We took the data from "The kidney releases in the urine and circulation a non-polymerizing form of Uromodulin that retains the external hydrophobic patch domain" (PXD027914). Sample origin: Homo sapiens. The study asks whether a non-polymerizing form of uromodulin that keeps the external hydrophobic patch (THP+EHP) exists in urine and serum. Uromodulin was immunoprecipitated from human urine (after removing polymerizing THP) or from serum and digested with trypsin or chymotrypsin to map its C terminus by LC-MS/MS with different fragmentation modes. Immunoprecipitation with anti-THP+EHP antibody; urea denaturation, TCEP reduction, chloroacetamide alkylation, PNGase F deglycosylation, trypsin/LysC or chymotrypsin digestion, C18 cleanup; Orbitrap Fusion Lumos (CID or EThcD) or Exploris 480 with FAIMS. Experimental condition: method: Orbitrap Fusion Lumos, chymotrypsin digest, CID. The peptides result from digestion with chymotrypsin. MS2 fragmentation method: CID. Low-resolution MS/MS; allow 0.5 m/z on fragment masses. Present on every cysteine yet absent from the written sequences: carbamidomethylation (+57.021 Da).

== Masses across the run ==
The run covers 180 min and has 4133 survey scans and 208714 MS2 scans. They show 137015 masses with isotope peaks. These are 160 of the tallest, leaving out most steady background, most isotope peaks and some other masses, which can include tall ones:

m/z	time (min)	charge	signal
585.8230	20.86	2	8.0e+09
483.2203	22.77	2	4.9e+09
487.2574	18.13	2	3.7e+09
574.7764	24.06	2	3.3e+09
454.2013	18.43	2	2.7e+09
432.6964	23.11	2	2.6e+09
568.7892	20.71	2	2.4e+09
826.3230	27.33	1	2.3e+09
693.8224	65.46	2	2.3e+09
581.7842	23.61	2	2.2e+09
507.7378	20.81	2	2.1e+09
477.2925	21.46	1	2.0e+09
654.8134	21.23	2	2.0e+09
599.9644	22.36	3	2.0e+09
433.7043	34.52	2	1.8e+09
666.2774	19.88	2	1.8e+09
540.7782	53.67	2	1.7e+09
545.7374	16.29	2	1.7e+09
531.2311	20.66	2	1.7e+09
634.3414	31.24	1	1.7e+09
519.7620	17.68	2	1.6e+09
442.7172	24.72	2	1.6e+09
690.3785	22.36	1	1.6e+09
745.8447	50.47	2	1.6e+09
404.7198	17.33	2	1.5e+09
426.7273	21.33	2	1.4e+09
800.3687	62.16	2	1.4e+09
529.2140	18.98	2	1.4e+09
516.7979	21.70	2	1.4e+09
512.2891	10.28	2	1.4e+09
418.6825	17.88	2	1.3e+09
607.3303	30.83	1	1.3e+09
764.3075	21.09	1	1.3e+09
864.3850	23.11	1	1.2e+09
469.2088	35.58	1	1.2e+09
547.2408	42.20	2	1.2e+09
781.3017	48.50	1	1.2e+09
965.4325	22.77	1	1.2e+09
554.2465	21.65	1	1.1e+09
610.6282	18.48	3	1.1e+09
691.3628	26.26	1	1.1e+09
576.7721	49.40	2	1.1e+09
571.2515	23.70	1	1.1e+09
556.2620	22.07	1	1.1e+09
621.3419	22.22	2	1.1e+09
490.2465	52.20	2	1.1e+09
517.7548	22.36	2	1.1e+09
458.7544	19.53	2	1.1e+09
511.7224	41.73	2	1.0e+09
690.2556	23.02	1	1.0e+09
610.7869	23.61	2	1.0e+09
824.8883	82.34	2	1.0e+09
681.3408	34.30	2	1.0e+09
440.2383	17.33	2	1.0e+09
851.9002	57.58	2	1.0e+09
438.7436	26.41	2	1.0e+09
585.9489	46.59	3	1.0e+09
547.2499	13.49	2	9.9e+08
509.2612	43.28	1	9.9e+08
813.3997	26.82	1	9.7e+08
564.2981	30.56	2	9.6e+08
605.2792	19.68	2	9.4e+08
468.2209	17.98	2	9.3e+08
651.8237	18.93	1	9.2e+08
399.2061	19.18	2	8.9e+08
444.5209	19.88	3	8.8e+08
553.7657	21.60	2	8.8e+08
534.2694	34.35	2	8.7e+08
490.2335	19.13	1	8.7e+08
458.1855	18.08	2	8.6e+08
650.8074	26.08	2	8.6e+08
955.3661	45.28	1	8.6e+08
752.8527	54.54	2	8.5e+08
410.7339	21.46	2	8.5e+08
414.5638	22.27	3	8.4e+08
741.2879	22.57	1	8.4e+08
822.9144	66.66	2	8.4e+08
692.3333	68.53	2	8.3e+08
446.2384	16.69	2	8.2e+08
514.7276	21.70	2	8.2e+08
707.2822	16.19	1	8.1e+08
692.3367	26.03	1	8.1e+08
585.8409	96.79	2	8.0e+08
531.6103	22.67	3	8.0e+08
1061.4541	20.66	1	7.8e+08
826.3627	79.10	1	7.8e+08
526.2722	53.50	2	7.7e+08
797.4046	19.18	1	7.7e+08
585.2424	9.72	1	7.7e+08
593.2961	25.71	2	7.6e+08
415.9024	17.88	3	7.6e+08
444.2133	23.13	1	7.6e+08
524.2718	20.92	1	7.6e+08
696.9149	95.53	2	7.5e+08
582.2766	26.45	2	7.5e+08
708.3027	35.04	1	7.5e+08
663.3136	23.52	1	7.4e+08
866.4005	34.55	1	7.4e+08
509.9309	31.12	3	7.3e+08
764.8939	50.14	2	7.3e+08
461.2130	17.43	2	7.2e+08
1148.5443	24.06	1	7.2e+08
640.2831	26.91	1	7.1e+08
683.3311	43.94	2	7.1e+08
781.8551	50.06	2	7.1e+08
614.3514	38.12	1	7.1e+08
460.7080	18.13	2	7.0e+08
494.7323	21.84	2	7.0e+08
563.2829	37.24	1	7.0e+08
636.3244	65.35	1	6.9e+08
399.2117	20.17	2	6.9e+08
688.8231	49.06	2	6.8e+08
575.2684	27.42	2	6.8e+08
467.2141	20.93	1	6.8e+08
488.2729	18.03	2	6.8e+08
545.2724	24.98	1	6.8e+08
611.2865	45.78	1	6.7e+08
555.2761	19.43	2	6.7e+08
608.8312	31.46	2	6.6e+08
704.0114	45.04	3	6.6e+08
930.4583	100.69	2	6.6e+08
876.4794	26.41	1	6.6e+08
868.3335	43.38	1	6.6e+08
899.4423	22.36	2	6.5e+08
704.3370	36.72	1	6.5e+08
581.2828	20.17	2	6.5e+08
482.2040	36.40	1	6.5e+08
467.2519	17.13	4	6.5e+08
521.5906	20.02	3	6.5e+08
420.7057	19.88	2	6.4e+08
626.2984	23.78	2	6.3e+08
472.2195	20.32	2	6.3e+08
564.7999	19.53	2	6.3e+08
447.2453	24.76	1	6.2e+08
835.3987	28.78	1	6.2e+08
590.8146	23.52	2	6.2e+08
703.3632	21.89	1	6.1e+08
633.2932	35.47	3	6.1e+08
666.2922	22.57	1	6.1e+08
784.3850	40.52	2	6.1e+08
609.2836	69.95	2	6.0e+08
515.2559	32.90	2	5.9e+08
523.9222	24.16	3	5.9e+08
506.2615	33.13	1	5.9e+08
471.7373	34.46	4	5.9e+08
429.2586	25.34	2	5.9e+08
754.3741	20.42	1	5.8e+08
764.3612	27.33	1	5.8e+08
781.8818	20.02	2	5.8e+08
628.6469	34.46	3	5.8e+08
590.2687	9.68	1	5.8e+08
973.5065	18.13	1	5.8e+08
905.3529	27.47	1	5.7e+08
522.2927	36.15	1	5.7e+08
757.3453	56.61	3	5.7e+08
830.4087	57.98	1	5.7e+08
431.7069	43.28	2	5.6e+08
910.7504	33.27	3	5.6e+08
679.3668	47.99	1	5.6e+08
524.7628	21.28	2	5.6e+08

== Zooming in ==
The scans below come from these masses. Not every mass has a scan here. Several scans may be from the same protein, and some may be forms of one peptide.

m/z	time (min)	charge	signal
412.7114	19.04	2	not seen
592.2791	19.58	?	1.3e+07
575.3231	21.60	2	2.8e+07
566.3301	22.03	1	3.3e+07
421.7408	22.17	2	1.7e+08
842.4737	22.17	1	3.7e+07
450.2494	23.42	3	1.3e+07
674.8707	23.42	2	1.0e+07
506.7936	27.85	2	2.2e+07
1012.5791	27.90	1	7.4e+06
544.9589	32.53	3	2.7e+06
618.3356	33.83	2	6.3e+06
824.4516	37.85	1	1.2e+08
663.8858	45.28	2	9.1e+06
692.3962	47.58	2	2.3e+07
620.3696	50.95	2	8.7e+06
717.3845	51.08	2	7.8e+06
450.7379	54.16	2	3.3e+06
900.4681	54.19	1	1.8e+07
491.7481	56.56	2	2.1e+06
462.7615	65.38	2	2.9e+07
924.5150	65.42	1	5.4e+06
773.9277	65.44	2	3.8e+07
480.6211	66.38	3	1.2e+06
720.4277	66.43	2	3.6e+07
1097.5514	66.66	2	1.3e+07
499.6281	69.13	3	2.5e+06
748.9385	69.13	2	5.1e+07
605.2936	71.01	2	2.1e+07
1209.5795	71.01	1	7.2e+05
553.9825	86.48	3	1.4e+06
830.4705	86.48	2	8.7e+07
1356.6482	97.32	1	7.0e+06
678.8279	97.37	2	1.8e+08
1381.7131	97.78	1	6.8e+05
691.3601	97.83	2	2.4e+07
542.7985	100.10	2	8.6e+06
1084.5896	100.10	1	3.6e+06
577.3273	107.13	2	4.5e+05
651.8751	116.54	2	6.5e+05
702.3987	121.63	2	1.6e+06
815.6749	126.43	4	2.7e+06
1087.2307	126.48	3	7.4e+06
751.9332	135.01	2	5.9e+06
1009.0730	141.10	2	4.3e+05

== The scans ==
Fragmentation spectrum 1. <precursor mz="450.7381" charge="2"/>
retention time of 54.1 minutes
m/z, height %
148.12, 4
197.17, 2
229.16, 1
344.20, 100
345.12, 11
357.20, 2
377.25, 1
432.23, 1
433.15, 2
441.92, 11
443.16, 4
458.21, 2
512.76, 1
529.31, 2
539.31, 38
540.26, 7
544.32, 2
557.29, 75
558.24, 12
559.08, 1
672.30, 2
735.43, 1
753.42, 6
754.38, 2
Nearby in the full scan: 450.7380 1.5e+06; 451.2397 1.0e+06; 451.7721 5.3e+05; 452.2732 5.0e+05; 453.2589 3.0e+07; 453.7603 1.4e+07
Possible sequences: {"DLQTVPVE": "99%"}
From: Lysosomal alpha-glucosidase (GAA, P10253)
What each peak is:
ion	m/z
y1	148.12
y3	344.20
b3	357.20
p-H2O(2+)	441.92
b4	458.21
b5-H2O	539.31
y5	544.32
b5	557.29
b5 13C	558.24
b7-H2O	735.43
b7	753.42
b7 13C	754.38

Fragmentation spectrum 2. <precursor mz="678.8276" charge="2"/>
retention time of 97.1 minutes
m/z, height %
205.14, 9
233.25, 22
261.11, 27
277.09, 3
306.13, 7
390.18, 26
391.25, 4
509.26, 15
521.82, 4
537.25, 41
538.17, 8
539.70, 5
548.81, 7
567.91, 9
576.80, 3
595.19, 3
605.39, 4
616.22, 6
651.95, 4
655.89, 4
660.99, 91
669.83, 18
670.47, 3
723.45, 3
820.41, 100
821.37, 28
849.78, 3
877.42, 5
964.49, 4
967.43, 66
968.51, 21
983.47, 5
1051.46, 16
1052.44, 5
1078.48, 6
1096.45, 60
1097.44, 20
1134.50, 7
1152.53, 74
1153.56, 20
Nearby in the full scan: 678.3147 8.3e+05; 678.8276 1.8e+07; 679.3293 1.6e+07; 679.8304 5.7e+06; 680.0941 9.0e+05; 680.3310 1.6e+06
Possible sequences: {"FLEFPKDSSTW": "99%"}
From: Lysosomal alpha-glucosidase (GAA, P10253)
What each peak is:
ion	m/z
y1	205.14
a2	233.25
b2	261.11
y2	306.13
b3	390.18
b3 13C	391.25
a4	509.26
b4	537.25
b4 13C	538.17
y9-H2O(2+)	539.70
y9(2+)	548.81
b10-H2O(2+)	567.91
b10(2+)	576.80
y5	595.19
y10(2+)	605.39
b5-H2O	616.22
p-H2O(2+)	669.83
y6	723.45
y7	820.41
y7 13C	821.37
b7	877.42
b8	964.49
y8	967.43
y8 13C	968.51
b9	1051.46
b9 13C	1052.44
y9-H2O	1078.48
y9	1096.45
y9 13C	1097.44
b10-H2O	1134.50
b10	1152.53
b10 13C	1153.56

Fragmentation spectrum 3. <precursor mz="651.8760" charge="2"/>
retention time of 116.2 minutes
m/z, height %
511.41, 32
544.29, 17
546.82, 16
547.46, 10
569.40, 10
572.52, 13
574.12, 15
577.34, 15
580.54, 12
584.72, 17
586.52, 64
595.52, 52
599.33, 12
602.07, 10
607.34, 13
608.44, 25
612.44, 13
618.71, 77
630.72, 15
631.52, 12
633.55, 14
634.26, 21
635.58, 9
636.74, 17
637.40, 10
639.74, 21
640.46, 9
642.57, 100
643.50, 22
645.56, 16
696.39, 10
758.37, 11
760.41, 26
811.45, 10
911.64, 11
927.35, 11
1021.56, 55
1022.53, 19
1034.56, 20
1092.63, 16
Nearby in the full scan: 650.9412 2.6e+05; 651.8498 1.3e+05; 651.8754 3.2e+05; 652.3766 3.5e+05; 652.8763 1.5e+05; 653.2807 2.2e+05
Possible sequences: {"LPAPLDTINVHL": "99%"}
From: Lysosomal alpha-glucosidase (GAA, P10253)
What each peak is:
ion	m/z
y9(2+)	511.41
y10(2+)	546.82
y5-H2O	577.34
b11(2+) or y11-H2O(2+)	586.52
y11(2+) or y5	595.52
b6	607.34
p-H2O(2+)	642.57
y6	696.39
y7	811.45
y9	1021.56
y9 13C	1022.53
b10	1034.56
y10	1092.63

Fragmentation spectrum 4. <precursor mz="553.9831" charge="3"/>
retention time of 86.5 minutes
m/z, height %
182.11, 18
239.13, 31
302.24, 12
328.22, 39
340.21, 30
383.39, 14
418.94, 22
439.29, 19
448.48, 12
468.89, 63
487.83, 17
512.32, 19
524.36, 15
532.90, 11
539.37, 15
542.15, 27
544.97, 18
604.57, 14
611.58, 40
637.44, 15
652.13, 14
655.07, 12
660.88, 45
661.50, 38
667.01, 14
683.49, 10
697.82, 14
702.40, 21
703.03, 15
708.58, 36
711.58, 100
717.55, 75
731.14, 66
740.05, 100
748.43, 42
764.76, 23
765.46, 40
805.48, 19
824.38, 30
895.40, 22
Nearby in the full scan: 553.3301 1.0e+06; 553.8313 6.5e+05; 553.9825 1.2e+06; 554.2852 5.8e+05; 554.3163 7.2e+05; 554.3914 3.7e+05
Possible sequences: {"LITPVLQAGKAEVTGY": "99%"}
From: Lysosomal alpha-glucosidase (GAA, P10253)
What each peak is:
ion	m/z
y1	182.11
y2	239.13
b3	328.22
y3	340.21
b7(2+)	383.39
b8(2+)	418.94
y4	439.29
y9(2+)	448.48
y10(2+)	512.32
b5	524.36
b12(2+)	611.58
b6	637.44
b13-H2O(2+)	652.13
b13(2+)	660.88
y13(2+)	667.01
b14-H2O(2+)	702.40
b14(2+)	711.58
y14(2+)	717.55
b15-H2O(2+)	731.14
b15(2+)	740.05
b7-NH3	748.43
b7	765.46
y8	824.38
y9	895.40

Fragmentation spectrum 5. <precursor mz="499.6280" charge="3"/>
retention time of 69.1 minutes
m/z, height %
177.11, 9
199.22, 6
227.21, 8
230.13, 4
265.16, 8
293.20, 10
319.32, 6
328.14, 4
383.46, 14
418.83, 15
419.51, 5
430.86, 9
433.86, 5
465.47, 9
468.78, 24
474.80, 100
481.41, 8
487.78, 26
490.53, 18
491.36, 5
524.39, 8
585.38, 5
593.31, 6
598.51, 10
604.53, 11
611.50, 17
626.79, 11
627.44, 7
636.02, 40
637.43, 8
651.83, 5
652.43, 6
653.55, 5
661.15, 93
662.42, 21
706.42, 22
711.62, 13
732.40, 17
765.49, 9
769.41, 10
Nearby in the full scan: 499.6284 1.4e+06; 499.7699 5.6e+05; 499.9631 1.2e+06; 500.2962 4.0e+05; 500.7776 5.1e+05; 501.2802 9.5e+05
Relative to scan 4, the neutral mass is about 163.07 Da lighter. The peaks in common include that scan's b5, b6, b7, b7(2+), b8(2+), b12(2+), b13(2+) and b14(2+). Shifted by that mass, divided by the ion's charge: that scan's y3 to 177.11 (y2 here), y9 to 732.40 (y8 here), y10(2+) to 430.86 (y9(2+) here), y13(2+) to 585.38 (y12(2+) here), y14(2+) to 636.02 (y13(2+) here).
Possible sequences: {"LITPVLQAGKAEVTG": "99%"}
From: Lysosomal alpha-glucosidase (GAA, P10253)
What each peak is:
ion	m/z
y2	177.11
a2	199.22
b2	227.21
b3	328.14
b7(2+)	383.46
b8(2+)	418.83
y9(2+)	430.86
b5	524.39
y12(2+)	585.38
b12(2+)	611.50
y13(2+)	636.02
b6	637.43
b13(2+)	661.15
b14(2+)	711.62
y8	732.40
b7	765.49

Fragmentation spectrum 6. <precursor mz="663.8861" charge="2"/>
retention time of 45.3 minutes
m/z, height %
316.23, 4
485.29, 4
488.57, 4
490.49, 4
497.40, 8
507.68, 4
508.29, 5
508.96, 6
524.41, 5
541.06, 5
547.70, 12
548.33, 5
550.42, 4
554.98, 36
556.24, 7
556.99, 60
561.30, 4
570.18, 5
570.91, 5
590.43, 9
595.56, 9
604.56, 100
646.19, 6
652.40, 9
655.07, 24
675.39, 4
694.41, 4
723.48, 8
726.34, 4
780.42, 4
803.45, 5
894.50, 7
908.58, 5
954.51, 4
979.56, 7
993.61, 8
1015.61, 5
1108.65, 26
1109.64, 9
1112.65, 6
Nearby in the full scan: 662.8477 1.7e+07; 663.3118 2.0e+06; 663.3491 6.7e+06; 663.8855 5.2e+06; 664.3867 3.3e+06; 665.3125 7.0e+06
Possible sequences: {"ITPVLQAGKAEVT": "99%"}
From: Lysosomal alpha-glucosidase (GAA, P10253)
What each peak is:
ion	m/z
y10(2+)	508.29
b5	524.41
b11(2+)	554.98
y11(2+)	556.99
b12-H2O(2+)	595.56
y6 or b12(2+)	604.56
b6	652.40
p-H2O(2+)	655.07
y7	675.39
b7	723.48
b8	780.42
y8	803.45
b9	908.58
b10	979.56
y10	1015.61
b11	1108.65
b11 13C	1109.64
y11	1112.65

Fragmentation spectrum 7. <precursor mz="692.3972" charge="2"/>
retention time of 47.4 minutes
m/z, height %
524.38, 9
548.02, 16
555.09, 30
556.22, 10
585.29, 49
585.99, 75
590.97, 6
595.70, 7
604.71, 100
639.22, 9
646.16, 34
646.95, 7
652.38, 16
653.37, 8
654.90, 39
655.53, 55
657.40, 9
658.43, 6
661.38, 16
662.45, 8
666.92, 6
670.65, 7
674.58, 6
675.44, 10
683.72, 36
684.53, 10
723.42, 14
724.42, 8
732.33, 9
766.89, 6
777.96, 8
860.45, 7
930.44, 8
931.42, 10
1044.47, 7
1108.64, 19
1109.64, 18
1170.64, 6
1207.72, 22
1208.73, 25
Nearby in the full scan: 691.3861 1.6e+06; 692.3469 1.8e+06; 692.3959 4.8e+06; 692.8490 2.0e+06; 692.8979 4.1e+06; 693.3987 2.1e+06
Against scan 6, this peptide measures about 57.02 Da heavier. Shared peaks include that scan's b5, b6, b7, b11 and b11(2+). Moved by the same mass, divided by the ion's charge: scan 6's y7 to 732.33 (y8 here), y8 to 860.45 (y9 here), y11(2+) to 585.29 (y12(2+) here).
Possible sequences: {"ITPVLQAGKAEVTG": "99%"}
From: Lysosomal alpha-glucosidase (GAA, P10253)
What each peak is:
ion	m/z
b5	524.38
b11(2+)	555.09
y12(2+)	585.29
b12(2+)	604.71
b6	652.38
b6 13C	653.37
b13(2+)	654.90
y7	661.38
y7 13C	662.45
p-H2O(2+)	683.72
b7	723.42
b7 13C	724.42
y8	732.33
y9	860.45
b11	1108.64
b12	1207.72

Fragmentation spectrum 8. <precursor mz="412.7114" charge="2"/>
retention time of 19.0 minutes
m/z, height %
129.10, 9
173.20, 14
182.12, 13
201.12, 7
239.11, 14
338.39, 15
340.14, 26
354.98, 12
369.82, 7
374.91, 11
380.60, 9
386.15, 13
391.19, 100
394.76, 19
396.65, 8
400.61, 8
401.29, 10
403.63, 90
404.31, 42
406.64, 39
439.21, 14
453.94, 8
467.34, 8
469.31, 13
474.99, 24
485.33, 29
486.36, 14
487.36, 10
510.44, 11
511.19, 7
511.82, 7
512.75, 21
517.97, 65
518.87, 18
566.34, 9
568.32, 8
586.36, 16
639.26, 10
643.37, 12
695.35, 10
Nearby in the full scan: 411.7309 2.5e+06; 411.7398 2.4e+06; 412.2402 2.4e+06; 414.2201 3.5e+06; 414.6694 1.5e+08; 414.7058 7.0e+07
Relative to scan 4, this peptide measures about 835.52 Da lighter. Recurring here: that scan's y1, y2, y3 and y4.
Possible sequences: {"GKAEVTGY": "99%"}
From: Lysosomal alpha-glucosidase (GAA, P10253)
What each peak is:
ion	m/z
y1	182.12
y2	239.11
y3	340.14
b4	386.15
p-H2O(2+)	403.63
y4	439.21
b5-H2O	467.34
b5	485.33
y5	568.32
b6	586.36
y6	639.26
b7	643.37

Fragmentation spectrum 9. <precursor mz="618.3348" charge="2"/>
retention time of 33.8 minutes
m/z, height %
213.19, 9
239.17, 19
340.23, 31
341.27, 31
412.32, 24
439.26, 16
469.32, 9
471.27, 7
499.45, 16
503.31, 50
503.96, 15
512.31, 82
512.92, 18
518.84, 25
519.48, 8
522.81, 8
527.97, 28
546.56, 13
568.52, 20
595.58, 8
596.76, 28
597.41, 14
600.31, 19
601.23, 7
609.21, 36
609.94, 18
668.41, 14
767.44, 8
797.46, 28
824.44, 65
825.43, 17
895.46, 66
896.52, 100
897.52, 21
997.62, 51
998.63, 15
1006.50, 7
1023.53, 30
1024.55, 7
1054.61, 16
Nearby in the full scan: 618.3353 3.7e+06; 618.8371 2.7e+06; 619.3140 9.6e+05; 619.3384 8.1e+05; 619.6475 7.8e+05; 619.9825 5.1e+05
Against scan 8, this peptide measures about 411.25 Da heavier. Recurring here: scan 8's y2, y3 and y4. Shifted by that mass: scan 8's b4 to 797.46 (b8 here), b5 to 896.52 (b9 here), b6 to 997.62 (b10 here), b7 to 1054.61 (b11 here).
Possible sequences: {"VLQAGKAEVTGY": "99%"}
From: Lysosomal alpha-glucosidase (GAA, P10253)
What each peak is:
ion	m/z
b2	213.19
y2	239.17
y3	340.23
b4	412.32
y4	439.26
b5	469.32
b10(2+)	499.45
y10-H2O(2+)	503.31
y10(2+)	512.31
b11(2+)	527.97
b6	597.41
p-H2O(2+)	609.21
b7	668.41
y7	767.44
b8	797.46
y8	824.44
y8 13C	825.43
y9	895.46
b9	896.52
b9 13C	897.52
b10	997.62
b10 13C	998.63
y10-NH3	1006.50
y10	1023.53
y10 13C	1024.55
b11	1054.61

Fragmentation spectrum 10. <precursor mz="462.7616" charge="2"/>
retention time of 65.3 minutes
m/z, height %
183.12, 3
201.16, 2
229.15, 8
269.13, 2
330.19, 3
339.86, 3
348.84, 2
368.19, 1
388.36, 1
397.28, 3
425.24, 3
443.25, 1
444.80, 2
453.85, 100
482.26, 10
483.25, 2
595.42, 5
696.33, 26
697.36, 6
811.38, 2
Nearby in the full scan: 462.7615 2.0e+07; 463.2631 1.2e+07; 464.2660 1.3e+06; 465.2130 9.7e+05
Compared with scan 3, this peptide measures about 378.23 Da lighter. Recurring here: scan 3's y6 and y7. Moved by the same mass: that scan's b6 to 229.15 (b2 here).
Possible sequences: {"LDTINVHL": "99%"}
From: Lysosomal alpha-glucosidase (GAA, P10253)
What each peak is:
ion	m/z
a2	201.16
b2	229.15
y2	269.13
b3	330.19
y6-H2O(2+)	339.86
y6(2+)	348.84
y3	368.19
b4-H2O	425.24
b4	443.25
p-H2O(2+)	453.85
y4	482.26
y4 13C	483.25
y5	595.42
y6	696.33
y6 13C	697.36
y7	811.38

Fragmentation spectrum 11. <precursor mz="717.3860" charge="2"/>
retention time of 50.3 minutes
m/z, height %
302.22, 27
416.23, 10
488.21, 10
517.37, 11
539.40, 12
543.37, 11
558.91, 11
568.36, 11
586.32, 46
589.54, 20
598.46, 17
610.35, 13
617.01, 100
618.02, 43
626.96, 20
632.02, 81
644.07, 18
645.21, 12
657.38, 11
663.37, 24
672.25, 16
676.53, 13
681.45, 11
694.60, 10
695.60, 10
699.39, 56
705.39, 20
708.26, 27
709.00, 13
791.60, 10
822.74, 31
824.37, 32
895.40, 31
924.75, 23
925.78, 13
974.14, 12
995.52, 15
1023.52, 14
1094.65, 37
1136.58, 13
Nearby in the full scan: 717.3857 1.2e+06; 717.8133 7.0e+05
Relative to scan 9, this peptide measures about 198.10 Da heavier. Recurring here: that scan's y8, y9 and y10. Shifted by that mass, divided by the ion's charge: that scan's b4 to 610.35 (b6 here), b8 to 995.52 (b10 here), b9 to 1094.65 (b11 here), b10(2+) to 598.46 (b12(2+) here), b11(2+) to 626.96 (b13(2+) here).
Possible sequences: {"TPVLQAGKAEVTGY": "99%"}
From: Lysosomal alpha-glucosidase (GAA, P10253)
What each peak is:
ion	m/z
b5	539.40
y5	568.36
b12(2+)	598.46
b6	610.35
b13(2+)	626.96
p-H2O(2+)	708.26
y8	824.37
y9	895.40
b10	995.52
y10	1023.52
b11	1094.65
y11	1136.58

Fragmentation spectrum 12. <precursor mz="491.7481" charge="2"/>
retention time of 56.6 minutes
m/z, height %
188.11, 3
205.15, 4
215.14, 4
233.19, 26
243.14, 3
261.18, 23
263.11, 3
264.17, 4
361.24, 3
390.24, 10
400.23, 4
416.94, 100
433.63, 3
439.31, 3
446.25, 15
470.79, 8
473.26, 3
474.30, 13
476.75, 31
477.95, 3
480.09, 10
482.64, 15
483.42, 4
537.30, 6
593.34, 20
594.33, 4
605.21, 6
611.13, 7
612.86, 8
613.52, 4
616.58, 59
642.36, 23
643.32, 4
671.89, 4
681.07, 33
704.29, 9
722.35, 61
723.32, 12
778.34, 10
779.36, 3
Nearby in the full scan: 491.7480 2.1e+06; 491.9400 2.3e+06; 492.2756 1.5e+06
Against scan 2, the neutral mass is about 374.16 Da lighter. The peaks in common include scan 2's b2, b3 and b4. Shifted by that mass: scan 2's y7 to 446.25 (y4 here), y8 to 593.34 (y5 here), y9 to 722.35 (y6 here).
Possible sequences: {"FLEFPKDS": "99%"}
From: Lysosomal alpha-glucosidase (GAA, P10253)
What each peak is:
ion	m/z
a2	233.19
b2-H2O	243.14
b2	261.18
b3	390.24
y4	446.25
p-H2O(2+)	482.64
b4	537.30
y5	593.34
y5 13C	594.33
y6-H2O	704.29
y6	722.35
y6 13C	723.32

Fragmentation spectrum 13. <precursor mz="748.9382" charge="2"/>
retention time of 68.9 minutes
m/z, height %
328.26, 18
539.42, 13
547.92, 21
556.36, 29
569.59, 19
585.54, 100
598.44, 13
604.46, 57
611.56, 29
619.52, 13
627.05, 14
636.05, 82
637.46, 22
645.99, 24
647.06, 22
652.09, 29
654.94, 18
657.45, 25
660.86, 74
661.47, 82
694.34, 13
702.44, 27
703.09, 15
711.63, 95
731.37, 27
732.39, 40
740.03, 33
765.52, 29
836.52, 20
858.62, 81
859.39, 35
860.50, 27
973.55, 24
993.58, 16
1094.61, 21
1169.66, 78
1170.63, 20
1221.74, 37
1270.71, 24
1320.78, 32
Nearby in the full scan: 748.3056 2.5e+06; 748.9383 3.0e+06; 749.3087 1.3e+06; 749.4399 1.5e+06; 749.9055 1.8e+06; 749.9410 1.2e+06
The same neutral mass as scan 5, in a different charge state and at about the same time. Shared peaks include that scan's b6, b7, b12(2+), b13(2+), b14(2+), y8, y12(2+) and y13(2+).
Possible sequences: {"LITPVLQAGKAEVTG": "99%"}
From: Lysosomal alpha-glucosidase (GAA, P10253)
What each peak is:
ion	m/z
b3	328.26
y12(2+)	585.54
y6	604.46
b12(2+)	611.56
b6-H2O	619.52
y13-H2O(2+)	627.05
y13(2+)	636.05
b6	637.46
b13(2+)	660.86
y7	661.47
b14(2+)	711.63
y8	732.39
p-H2O(2+)	740.03
b7	765.52
b8	836.52
y9	860.50
y10	973.55
y12	1169.66
y12 13C	1170.63
b12	1221.74
y13	1270.71
b13	1320.78

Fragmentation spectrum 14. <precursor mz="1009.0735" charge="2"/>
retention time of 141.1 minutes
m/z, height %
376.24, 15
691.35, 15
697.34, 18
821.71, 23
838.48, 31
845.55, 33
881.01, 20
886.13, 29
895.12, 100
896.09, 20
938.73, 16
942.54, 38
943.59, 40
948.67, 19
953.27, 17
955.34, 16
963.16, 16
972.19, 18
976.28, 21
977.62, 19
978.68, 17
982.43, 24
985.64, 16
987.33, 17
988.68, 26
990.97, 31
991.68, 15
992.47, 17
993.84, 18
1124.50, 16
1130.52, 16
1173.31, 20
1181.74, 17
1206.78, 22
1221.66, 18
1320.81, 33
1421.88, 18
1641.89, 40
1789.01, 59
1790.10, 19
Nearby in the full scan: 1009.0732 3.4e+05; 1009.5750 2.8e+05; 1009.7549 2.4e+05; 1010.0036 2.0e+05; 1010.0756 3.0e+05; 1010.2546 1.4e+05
Compared with scan 4, this peptide measures about 357.20 Da heavier. Moved by the same mass, divided by the ion's charge: scan 4's y3 to 697.34 (y6 here), y8 to 1181.74 (y11 here), y10(2+) to 691.35 (y13(2+) here), y13(2+) to 845.55 (y16(2+) here).
Possible sequences: {"LITPVLQAGKAEVTGYFPL": "99%"}
From: Lysosomal alpha-glucosidase (GAA, P10253)
What each peak is:
ion	m/z
y3	376.24
y13(2+)	691.35
y6	697.34
b16(2+)	821.71
y16(2+)	845.55
b17(2+)	895.12
b18(2+) or y18-H2O(2+)	943.59
y10	1124.50
y11	1181.74
b12	1221.66
b13	1320.81
b14	1421.88
b16	1641.89
b17	1789.01
b17 13C	1790.10

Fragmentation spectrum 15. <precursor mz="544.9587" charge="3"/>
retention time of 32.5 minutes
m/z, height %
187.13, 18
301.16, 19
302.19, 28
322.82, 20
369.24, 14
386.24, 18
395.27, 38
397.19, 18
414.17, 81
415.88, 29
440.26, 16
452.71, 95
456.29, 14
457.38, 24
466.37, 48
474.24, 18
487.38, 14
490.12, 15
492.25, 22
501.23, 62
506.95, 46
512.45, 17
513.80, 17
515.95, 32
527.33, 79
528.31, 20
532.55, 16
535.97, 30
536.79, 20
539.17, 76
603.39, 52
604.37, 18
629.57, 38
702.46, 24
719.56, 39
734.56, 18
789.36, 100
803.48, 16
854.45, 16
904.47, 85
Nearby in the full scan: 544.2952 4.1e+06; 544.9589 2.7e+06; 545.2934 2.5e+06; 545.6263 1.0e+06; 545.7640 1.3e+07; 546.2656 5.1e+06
Possible sequences: {"HQAHVAGETVARPLF": "99%"}
From: Lysosomal alpha-glucosidase (GAA, P10253)
What each peak is:
ion	m/z
y5(2+)	302.19
b6(2+)	322.82
b8(2+)	415.88
b4-H2O	456.29
b9(2+)	466.37
b4	474.24
b14(3+)	490.12
b10-H2O(2+)	506.95
b10(2+)	515.95
y4	532.55
p-H2O(3+)	539.17
y5	603.39
y5 13C	604.37
b12(2+)	629.57
y6	702.46
b14(2+)	734.56
y7	803.48

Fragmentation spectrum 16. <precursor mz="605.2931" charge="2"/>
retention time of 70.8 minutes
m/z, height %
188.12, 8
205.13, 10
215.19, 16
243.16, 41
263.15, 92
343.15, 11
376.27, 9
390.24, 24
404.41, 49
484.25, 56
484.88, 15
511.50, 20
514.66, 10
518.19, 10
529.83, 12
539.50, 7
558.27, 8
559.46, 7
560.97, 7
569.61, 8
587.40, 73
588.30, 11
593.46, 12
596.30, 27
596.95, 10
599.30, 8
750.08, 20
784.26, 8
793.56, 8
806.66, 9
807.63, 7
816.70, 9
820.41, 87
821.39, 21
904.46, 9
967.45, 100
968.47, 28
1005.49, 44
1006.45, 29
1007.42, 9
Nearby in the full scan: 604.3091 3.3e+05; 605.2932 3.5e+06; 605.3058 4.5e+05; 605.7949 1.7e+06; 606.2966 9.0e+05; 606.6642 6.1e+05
Against scan 2, the neutral mass is about 147.07 Da lighter. Shared peaks include that scan's y1, y7 and y8. Shifted by that mass: scan 2's b3 to 243.16 (b2 here), b4 to 390.24 (b3 here), b9 to 904.46 (b8 here), b10 to 1005.49 (b9 here).
Possible sequences: {"LEFPKDSSTW": "90%"}
From: Lysosomal alpha-glucosidase (GAA, P10253)
What each peak is:
ion	m/z
y1-NH3	188.12
y1	205.13
a2	215.19
b2	243.16
b3	390.24
y8(2+)	484.25
p-H2O(2+)	596.30
y7	820.41
y7 13C	821.39
b8	904.46
y8	967.45
y8 13C	968.47
b9	1005.49
b9 13C	1006.45

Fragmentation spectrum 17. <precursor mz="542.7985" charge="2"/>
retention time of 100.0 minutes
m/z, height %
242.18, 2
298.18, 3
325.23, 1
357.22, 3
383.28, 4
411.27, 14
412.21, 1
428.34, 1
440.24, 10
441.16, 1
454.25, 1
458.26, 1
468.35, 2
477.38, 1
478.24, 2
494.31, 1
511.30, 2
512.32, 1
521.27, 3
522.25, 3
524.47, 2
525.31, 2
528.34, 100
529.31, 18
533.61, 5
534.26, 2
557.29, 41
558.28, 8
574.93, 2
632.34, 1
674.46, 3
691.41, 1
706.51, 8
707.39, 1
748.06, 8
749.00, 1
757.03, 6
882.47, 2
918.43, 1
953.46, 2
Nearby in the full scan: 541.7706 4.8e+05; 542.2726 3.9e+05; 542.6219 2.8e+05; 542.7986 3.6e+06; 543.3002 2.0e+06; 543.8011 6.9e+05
Against scan 1, the neutral mass is about 184.12 Da heavier. Shared peaks include that scan's b3 and b5. Moved by the same mass: scan 1's y3 to 528.34 (y5 here).
Possible sequences: {"DLQTVPVEAL": "99%"}
From: Lysosomal alpha-glucosidase (GAA, P10253)
What each peak is:
ion	m/z
b3	357.22
b4-H2O	440.24
y5	528.34
y5 13C	529.31
b5	557.29
b5 13C	558.28

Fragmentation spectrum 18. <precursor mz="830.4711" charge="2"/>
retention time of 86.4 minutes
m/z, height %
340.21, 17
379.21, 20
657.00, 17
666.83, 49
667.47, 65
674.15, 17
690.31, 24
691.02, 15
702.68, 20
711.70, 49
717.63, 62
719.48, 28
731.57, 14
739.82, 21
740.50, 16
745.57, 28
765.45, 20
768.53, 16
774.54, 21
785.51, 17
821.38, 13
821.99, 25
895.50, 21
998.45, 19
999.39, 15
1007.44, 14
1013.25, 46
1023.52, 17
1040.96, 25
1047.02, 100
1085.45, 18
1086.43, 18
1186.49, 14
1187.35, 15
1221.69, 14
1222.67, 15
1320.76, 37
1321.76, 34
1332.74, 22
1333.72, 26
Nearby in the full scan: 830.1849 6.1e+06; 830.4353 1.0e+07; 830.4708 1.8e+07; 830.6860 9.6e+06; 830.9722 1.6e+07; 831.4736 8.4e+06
The same neutral mass as scan 4, at another charge and at about the same time. Recurring here: scan 4's b7, b14(2+), y3, y9, y13(2+) and y14(2+).
Possible sequences: {"LITPVLQAGKAEVTGY": "99%"}
From: Lysosomal alpha-glucosidase (GAA, P10253)
What each peak is:
ion	m/z
y3	340.21
y13(2+)	666.83
b14(2+)	711.70
y14(2+)	717.63
b7	765.45
p-H2O(2+)	821.38
y9	895.50
y10	1023.52
b12	1221.69
b13	1320.76
b13 13C	1321.76
y13	1332.74

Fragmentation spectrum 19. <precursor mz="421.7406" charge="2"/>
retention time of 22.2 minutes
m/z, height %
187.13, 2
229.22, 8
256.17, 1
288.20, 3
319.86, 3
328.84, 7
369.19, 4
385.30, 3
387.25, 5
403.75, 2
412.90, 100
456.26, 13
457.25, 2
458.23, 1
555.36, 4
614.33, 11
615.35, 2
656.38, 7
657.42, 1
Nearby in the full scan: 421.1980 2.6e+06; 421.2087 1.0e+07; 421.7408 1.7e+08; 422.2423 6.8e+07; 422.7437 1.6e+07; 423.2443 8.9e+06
Possible sequences: {"GETVARPL": "99%"}
From: Lysosomal alpha-glucosidase (GAA, P10253) (or a close relative)
What each peak is:
ion	m/z
b2	187.13
y2	229.22
b3	288.20
y6-H2O(2+)	319.86
y6(2+)	328.84
b4-H2O	369.19
y3	385.30
b4	387.25
p-H2O(2+)	412.90
y4	456.26
y4 13C	457.25
b5	458.23
y5	555.36
b6	614.33
b6 13C	615.35
y6	656.38
y6 13C	657.42

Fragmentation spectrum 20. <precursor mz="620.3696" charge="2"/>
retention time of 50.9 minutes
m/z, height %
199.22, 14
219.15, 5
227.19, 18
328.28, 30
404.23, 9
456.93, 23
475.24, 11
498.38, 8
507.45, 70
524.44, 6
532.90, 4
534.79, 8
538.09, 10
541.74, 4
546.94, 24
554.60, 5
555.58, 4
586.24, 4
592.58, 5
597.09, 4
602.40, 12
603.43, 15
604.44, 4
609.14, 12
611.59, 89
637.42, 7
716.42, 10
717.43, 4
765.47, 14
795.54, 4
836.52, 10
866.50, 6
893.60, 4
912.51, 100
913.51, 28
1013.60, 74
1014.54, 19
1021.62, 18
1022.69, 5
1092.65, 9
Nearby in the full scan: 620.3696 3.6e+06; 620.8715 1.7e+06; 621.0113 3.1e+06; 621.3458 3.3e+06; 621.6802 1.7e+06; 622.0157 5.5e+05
Against scan 13, this peptide measures about 257.14 Da lighter. The peaks in common include that scan's b3, b6, b7 and b8. Shifted by that mass: that scan's y7 to 404.23 (y4 here), y8 to 475.24 (y5 here), y9 to 603.43 (y6 here), y10 to 716.42 (y7 here), y12 to 912.51 (y9 here).
Possible sequences: {"LITPVLQAGKAE": "99%"}
From: Lysosomal alpha-glucosidase (GAA, P10253)
What each peak is:
ion	m/z
a2	199.22
y2	219.15
b2	227.19
b3	328.28
y4	404.23
y9(2+)	456.93
y5	475.24
y10-H2O(2+)	498.38
y10(2+)	507.45
b5	524.44
b11(2+)	546.94
y6-NH3	586.24
y6	603.43
y6 13C	604.44
p-H2O(2+)	611.59
b6	637.42
y7	716.42
y7 13C	717.43
b7	765.47
b8	836.52
b9	893.60
y9	912.51
y9 13C	913.51
y10	1013.60
y10 13C	1014.54
b10	1021.62
b10 13C	1022.69
b11	1092.65

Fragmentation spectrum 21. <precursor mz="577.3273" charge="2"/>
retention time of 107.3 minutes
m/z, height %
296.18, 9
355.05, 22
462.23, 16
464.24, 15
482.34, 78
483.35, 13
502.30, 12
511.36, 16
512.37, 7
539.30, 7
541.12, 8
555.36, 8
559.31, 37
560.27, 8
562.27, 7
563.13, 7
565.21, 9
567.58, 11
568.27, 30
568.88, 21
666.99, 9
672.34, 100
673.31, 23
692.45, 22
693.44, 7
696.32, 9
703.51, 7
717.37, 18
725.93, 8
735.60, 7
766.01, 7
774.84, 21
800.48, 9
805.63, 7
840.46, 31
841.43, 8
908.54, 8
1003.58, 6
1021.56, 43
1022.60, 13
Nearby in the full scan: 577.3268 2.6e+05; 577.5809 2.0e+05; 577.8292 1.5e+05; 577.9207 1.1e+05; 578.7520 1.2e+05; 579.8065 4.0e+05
Possible sequences: {"VTLPAPLDTIN": "99%"}
From: Lysosomal alpha-glucosidase (GAA, P10253)
What each peak is:
ion	m/z
b3-H2O	296.18
y4	462.23
b5-H2O	464.24
b5	482.34
b5 13C	483.35
p-H2O(2+)	568.27
y6	672.34
y6 13C	673.31
b7	692.45
b7 13C	693.44
y8	840.46
y8 13C	841.43
b9	908.54
b10-H2O	1003.58
b10	1021.56
b10 13C	1022.60

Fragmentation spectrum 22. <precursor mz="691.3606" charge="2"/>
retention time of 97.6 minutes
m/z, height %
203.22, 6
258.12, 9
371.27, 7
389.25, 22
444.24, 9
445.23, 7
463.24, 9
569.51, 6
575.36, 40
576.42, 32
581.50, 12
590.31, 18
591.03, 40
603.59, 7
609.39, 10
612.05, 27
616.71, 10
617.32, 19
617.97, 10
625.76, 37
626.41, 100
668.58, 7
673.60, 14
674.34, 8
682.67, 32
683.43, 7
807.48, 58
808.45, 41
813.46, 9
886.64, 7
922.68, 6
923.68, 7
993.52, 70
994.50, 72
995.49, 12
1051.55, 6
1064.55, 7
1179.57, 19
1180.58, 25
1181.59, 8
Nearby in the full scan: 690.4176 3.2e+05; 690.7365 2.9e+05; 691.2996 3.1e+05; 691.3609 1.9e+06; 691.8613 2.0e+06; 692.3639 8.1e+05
Possible sequences: {"TVDHQLLWGEAL": "99%"}
From: Lysosomal alpha-glucosidase (GAA, P10253)
What each peak is:
ion	m/z
y2	203.22
y4-H2O	371.27
y4	389.25
y5	575.36
b5 or b10-H2O(2+)	581.50
b10(2+)	590.31
b11(2+)	625.76
p-H2O(2+)	682.67
b7	807.48
b8	993.52
b10	1179.57
y10	1181.59

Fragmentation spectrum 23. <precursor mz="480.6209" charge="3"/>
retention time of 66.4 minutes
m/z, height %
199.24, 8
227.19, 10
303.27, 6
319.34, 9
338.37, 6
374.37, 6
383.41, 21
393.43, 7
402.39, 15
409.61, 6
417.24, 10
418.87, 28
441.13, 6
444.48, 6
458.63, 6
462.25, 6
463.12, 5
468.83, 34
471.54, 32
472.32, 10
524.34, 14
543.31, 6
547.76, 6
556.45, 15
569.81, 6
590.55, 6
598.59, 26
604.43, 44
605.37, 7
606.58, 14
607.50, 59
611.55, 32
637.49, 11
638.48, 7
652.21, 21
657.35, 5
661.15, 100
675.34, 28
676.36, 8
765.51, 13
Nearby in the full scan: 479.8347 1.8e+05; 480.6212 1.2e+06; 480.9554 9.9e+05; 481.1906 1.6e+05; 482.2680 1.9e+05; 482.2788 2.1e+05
Relative to scan 13, this peptide measures about 57.02 Da lighter. Recurring here: scan 13's b6, b7, b12(2+) and b13(2+). Moved by the same mass, divided by the ion's charge: that scan's y7 to 604.43 (y6 here), y8 to 675.34 (y7 here), y13(2+) to 607.50 (y12(2+) here).
Possible sequences: {"LITPVLQAGKAEVT": "99%"}
From: Lysosomal alpha-glucosidase (GAA, P10253)
What each peak is:
ion	m/z
a2	199.24
b2	227.19
b6(2+)	319.34
y7(2+)	338.37
b7-H2O(2+)	374.37
b7(2+)	383.41
y8(2+)	402.39
b8(2+)	418.87
b5	524.34
y12-H2O(2+)	598.59
y6	604.43
y6 13C	605.37
y12(2+)	607.50
b12(2+)	611.55
b6	637.49
y7-H2O	657.35
b13(2+)	661.15
y7	675.34
y7 13C	676.36
b7	765.51

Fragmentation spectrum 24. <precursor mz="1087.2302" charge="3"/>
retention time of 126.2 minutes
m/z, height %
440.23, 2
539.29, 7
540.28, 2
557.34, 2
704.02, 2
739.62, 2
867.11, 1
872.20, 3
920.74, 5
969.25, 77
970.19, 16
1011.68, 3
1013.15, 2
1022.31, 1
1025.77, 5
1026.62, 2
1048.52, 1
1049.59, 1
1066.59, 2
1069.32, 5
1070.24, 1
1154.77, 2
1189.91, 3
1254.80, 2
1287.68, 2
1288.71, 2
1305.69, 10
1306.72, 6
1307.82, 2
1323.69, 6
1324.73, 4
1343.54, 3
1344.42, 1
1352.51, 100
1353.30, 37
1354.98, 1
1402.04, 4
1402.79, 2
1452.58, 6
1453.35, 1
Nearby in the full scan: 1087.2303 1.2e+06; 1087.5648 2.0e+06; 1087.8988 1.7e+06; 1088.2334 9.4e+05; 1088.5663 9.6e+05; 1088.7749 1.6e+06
Possible sequences: {"DLQTVPVEALGSLPPPPAAPREPAIHSEGQW": "90%"}
From: Lysosomal alpha-glucosidase (GAA, P10253)
What each peak is:
ion	m/z
b4-H2O	440.23
b5-H2O	539.29
b5-H2O 13C	540.28
b5	557.34
y12(2+)	704.02
y13(2+)	739.62
y16(2+)	872.20
y17(2+)	920.74
y18(2+)	969.25
y19(2+)	1025.77
y20(2+)	1069.32
y23(2+)	1189.91
b13-H2O	1305.69
b13	1323.69
b13 13C	1324.73
y26(2+)	1352.51
y27(2+)	1402.04
y28(2+)	1452.58

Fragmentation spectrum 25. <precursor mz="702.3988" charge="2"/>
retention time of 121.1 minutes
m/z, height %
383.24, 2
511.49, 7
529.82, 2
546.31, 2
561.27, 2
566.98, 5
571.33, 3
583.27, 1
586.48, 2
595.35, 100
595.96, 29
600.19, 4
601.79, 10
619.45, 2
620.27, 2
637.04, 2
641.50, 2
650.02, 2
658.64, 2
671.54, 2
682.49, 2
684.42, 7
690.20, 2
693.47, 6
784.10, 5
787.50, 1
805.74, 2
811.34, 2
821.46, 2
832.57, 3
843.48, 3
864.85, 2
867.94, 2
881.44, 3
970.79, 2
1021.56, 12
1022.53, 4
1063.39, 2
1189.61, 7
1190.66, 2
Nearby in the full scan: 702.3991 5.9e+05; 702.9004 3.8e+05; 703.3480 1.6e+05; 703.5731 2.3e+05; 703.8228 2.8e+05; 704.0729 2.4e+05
Possible sequences: {"TLPAPLDTINVHL": "99%"}
From: Lysosomal alpha-glucosidase (GAA, P10253)
What each peak is:
ion	m/z
y9(2+)	511.49
y11-H2O(2+)	586.48
y5	595.35
p-H2O(2+)	693.47
y9	1021.56
y9 13C	1022.53
y11	1189.61
y11 13C	1190.66

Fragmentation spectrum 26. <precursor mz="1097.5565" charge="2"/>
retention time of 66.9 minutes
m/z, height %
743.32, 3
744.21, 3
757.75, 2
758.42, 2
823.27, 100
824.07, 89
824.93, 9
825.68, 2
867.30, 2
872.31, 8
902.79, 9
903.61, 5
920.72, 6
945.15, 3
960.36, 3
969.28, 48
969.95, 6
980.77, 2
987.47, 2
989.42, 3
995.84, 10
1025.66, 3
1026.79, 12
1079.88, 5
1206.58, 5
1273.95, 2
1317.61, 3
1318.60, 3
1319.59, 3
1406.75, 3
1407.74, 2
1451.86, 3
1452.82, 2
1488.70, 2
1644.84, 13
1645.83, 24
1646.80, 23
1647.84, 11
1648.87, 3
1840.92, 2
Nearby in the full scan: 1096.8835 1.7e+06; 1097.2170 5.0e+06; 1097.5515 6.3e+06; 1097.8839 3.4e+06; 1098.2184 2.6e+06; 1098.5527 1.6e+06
Against scan 24, the neutral mass is about 1065.57 Da lighter. Shared peaks include that scan's y16(2+), y17(2+), y18(2+) and y19(2+).
Possible sequences: {"GSLPPPPAAPREPAIHSEGQW": "90%"}
From: Lysosomal alpha-glucosidase (GAA, P10253)
What each peak is:
ion	m/z
y6	743.32
y15(2+)	823.27
y16(2+)	872.31
b18(2+)	902.79
y17(2+)	920.72
y18(2+)	969.28
b20(2+)	995.84
y19(2+)	1025.66
y12	1406.75
y12 13C	1407.74
b15	1451.86
b15 13C	1452.82
y15	1645.83
y15 13C	1646.80

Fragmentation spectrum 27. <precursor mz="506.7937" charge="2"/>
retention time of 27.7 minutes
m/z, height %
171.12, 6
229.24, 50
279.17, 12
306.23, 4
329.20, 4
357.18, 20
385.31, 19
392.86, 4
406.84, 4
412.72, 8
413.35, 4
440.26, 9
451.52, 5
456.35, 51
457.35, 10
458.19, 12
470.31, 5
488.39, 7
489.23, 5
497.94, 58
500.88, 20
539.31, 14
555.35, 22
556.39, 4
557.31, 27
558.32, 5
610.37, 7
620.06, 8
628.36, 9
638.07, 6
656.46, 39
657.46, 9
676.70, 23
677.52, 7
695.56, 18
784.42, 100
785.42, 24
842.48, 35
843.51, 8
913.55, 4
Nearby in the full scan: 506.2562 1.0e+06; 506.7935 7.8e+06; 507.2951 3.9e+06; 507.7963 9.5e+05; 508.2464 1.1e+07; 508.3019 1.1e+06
Compared with scan 19, this peptide measures about 170.11 Da heavier. Shared peaks include that scan's y2, y3, y4, y5 and y6. Moved by the same mass: scan 19's b2 to 357.18 (b4 here), b3 to 458.19 (b5 here), b4 to 557.31 (b6 here), b5 to 628.36 (b7 here), b6 to 784.42 (b8 here).
Possible sequences: {"VAGETVARPL": "99%"}
From: Lysosomal alpha-glucosidase (GAA, P10253)
What each peak is:
ion	m/z
b2	171.12
y2	229.24
a4	329.20
b4	357.18
y3	385.31
b8(2+)	392.86
y8-H2O(2+)	412.72
b5-H2O	440.26
y4	456.35
y4 13C	457.35
b5	458.19
p-H2O(2+)	497.94
b6-H2O	539.31
y5	555.35
y5 13C	556.39
b6	557.31
b6 13C	558.32
b7-H2O	610.37
b7	628.36
y6	656.46
y6 13C	657.46
b8	784.42
y7	785.42
y8	842.48
y8 13C	843.51
y9	913.55

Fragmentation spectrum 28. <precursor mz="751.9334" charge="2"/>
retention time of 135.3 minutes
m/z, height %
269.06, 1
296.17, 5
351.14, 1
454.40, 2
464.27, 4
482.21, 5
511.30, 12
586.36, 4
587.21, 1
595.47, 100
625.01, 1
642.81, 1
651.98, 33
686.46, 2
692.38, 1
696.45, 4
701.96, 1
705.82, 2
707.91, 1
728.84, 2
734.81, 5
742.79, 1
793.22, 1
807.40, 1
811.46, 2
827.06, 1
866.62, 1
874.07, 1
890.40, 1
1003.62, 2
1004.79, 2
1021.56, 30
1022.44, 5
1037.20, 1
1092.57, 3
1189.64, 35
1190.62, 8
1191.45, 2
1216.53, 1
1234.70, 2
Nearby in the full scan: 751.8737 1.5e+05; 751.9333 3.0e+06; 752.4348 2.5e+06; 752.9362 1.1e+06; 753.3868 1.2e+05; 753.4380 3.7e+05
Against scan 25, the neutral mass is about 99.07 Da heavier. The peaks in common include scan 25's y9, y9(2+) and y11.
Possible sequences: {"VTLPAPLDTINVHL": "99%"}
From: Lysosomal alpha-glucosidase (GAA, P10253)
What each peak is:
ion	m/z
b3-H2O	296.17
y9(2+)	511.30
y11-H2O(2+)	586.36
y5 or y11(2+)	595.47
y12(2+)	651.98
b13(2+)	686.46
b7	692.38
y6	696.45
b8	807.40
y9	1021.56
y9 13C	1022.44
y10	1092.57
y11	1189.64
y11 13C	1190.62
b12	1234.70

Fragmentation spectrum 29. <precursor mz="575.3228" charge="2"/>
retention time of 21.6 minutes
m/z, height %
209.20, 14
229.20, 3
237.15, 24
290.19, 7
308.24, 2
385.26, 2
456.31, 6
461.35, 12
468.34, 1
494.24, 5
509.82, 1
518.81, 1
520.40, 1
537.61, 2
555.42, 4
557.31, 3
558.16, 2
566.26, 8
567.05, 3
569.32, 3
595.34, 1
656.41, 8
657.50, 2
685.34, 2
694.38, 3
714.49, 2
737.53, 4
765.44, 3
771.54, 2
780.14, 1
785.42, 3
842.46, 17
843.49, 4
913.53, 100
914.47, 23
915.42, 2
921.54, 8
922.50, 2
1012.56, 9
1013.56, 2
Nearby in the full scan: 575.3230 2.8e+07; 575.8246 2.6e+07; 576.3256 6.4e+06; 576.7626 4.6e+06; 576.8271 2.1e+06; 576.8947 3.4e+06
Relative to scan 27, the neutral mass is about 137.06 Da heavier. The peaks in common include scan 27's y2, y3, y4, y5, y6, y7, y8 and y9. Shifted by that mass: that scan's b2 to 308.24 (b3 here), b4 to 494.24 (b5 here), b5 to 595.34 (b6 here), b6 to 694.38 (b7 here), b7 to 765.44 (b8 here).
Possible sequences: {"HVAGETVARPL": "99%"}
From: Lysosomal alpha-glucosidase (GAA, P10253)
What each peak is:
ion	m/z
a2	209.20
y2	229.20
b2	237.15
b3-H2O	290.19
b3	308.24
y3	385.26
y4	456.31
b9(2+)	461.35
b5	494.24
y5	555.42
p-H2O(2+)	566.26
b6	595.34
y6	656.41
y6 13C	657.50
b7	694.38
b8	765.44
y7	785.42
y8	842.46
y8 13C	843.49
y9	913.53
y9 13C	914.47
b9	921.54
b9 13C	922.50
y10	1012.56
y10 13C	1013.56

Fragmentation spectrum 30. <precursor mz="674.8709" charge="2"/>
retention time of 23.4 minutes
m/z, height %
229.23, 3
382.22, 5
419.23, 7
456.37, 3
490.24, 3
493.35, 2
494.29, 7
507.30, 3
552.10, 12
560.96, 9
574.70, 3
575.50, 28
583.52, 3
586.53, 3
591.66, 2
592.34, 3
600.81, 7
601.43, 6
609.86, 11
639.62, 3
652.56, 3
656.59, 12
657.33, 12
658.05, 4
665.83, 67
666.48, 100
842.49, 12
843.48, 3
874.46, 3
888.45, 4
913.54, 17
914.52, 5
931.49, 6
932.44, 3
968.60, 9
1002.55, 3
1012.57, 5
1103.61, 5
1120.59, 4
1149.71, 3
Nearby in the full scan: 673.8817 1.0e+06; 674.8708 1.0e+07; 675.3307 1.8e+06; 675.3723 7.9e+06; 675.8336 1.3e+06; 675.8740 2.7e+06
Relative to scan 29, this peptide measures about 199.10 Da heavier. Recurring here: scan 29's y2, y4, y6, y8, y9 and y10. Moved by the same mass, divided by the ion's charge: that scan's b3 to 507.30 (b5 here), b9 to 1120.59 (b11 here), b9(2+) to 560.96 (b11(2+) here).
Possible sequences: {"QAHVAGETVARPL": "99%"}
From: Lysosomal alpha-glucosidase (GAA, P10253)
What each peak is:
ion	m/z
y2	229.23
b4-NH3	419.23
y4	456.37
b5-NH3	490.24
b5	507.30
b11(2+)	560.96
y11(2+)	575.50
y6	656.59
p-H2O(2+)	665.83
y8	842.49
y8 13C	843.48
y9	913.54
y9 13C	914.52
y10	1012.57
b11-NH3	1103.61
b11	1120.59
y11	1149.71

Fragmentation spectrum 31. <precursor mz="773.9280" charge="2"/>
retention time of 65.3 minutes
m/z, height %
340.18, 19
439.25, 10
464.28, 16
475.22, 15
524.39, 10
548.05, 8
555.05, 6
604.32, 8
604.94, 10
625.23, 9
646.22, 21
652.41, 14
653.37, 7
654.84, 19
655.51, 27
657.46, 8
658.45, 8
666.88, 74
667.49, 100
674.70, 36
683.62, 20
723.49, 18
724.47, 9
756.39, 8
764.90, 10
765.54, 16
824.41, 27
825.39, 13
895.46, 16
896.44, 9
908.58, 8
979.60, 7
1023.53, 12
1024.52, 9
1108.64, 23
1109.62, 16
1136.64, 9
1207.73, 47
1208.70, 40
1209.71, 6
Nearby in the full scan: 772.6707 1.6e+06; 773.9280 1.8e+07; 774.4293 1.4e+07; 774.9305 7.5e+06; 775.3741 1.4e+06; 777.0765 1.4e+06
Relative to scan 11, this peptide measures about 113.08 Da heavier. Shared peaks include scan 11's y8, y9, y10 and y11. Moved by the same mass, divided by the ion's charge: scan 11's b5 to 652.41 (b6 here), b6 to 723.49 (b7 here), b10 to 1108.64 (b11 here), b11 to 1207.73 (b12 here), b13(2+) to 683.62 (b14(2+) here).
Possible sequences: {"ITPVLQAGKAEVTGY": "99%"}
From: Lysosomal alpha-glucosidase (GAA, P10253)
What each peak is:
ion	m/z
y3	340.18
y4	439.25
b5	524.39
b11(2+)	555.05
b12(2+)	604.32
b6	652.41
b6 13C	653.37
y13(2+)	666.88
b14(2+)	683.62
b7	723.49
b7 13C	724.47
p-H2O(2+)	764.90
y8	824.41
y8 13C	825.39
y9	895.46
y9 13C	896.44
b9	908.58
b10	979.60
y10	1023.53
y10 13C	1024.52
b11	1108.64
b11 13C	1109.62
y11	1136.64
b12	1207.73
b12 13C	1208.70

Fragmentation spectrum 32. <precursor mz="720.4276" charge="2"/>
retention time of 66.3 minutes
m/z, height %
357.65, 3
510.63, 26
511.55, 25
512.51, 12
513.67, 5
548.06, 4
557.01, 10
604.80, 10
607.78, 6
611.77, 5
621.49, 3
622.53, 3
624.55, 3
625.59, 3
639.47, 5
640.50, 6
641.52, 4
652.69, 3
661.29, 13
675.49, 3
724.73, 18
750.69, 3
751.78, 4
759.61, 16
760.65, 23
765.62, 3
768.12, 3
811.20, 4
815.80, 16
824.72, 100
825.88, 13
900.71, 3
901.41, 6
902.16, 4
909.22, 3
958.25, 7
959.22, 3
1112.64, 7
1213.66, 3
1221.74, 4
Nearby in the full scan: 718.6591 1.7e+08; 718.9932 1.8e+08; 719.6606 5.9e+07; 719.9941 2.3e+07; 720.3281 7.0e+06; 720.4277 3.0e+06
Same neutral mass as scan 23, in a different charge state and at about the same time. Shared peaks include scan 23's b7, b13(2+) and y7.
Possible sequences: {"LITPVLQAGKAEVT": "99%"}
From: Lysosomal alpha-glucosidase (GAA, P10253)
What each peak is:
ion	m/z
y11(2+)	557.01
b13(2+)	661.29
y7	675.49
b7	765.62
y11	1112.64
y12	1213.66
b12	1221.74

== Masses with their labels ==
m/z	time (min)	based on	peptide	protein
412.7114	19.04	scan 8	GKAEVTGY	GAA
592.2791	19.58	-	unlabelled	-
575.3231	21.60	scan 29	HVAGETVARPL	GAA
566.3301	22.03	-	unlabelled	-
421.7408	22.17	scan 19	GETVARPL	GAA (or a close relative)
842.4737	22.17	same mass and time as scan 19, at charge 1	GETVARPL	GAA (or a close relative)
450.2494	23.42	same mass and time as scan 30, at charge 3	QAHVAGETVARPL	GAA
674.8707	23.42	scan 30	QAHVAGETVARPL	GAA
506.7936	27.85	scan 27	VAGETVARPL	GAA
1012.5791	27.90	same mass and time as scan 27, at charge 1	VAGETVARPL	GAA
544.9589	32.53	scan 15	HQAHVAGETVARPLF	GAA
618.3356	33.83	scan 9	VLQAGKAEVTGY	GAA
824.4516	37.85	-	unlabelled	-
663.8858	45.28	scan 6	ITPVLQAGKAEVT	GAA
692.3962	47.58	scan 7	ITPVLQAGKAEVTG	GAA
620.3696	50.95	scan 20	LITPVLQAGKAE	GAA
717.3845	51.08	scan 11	TPVLQAGKAEVTGY	GAA
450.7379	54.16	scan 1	DLQTVPVE	GAA
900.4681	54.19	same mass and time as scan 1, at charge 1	DLQTVPVE	GAA
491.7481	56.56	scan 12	FLEFPKDS	GAA
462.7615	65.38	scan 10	LDTINVHL	GAA
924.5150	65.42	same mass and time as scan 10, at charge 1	LDTINVHL	GAA
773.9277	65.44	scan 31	ITPVLQAGKAEVTGY	GAA
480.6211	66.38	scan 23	LITPVLQAGKAEVT	GAA
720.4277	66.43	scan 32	LITPVLQAGKAEVT	GAA
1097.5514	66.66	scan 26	GSLPPPPAAPREPAIHSEGQW	GAA
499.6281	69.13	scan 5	LITPVLQAGKAEVTG	GAA
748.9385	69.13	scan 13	LITPVLQAGKAEVTG	GAA
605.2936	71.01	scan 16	LEFPKDSSTW	GAA
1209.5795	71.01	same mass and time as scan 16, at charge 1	LEFPKDSSTW	GAA
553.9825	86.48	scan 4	LITPVLQAGKAEVTGY	GAA
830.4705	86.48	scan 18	LITPVLQAGKAEVTGY	GAA
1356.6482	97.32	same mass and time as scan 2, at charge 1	FLEFPKDSSTW	GAA
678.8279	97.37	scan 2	FLEFPKDSSTW	GAA
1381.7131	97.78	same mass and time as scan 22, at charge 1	TVDHQLLWGEAL	GAA
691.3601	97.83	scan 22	TVDHQLLWGEAL	GAA
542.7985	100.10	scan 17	DLQTVPVEAL	GAA
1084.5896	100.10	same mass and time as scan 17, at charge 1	DLQTVPVEAL	GAA
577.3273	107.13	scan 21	VTLPAPLDTIN	GAA
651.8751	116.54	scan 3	LPAPLDTINVHL	GAA
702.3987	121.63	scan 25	TLPAPLDTINVHL	GAA
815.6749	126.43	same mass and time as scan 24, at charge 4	DLQTVPVEALGSLPPPPAAPREPAIHSEGQW	GAA
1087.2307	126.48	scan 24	DLQTVPVEALGSLPPPPAAPREPAIHSEGQW	GAA
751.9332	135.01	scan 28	VTLPAPLDTINVHL	GAA
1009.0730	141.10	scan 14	LITPVLQAGKAEVTGYFPL	GAA

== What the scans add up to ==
- Scans 1, 2, 3, 4, 5, 6, 7, 8, 9, 10, 11, 12, 13, 14, 15, 16, 17, 18, 19, 20, 21, 22, 23, 24, 25, 26, 27, 28, 29, 30, 31 and 32: 29 peptides of Lysosomal alpha-glucosidase (GAA, P10253). These scans cover residues 714-769 and 774-818 of its 952 residues. 1 of the peptides could also come from a close relative.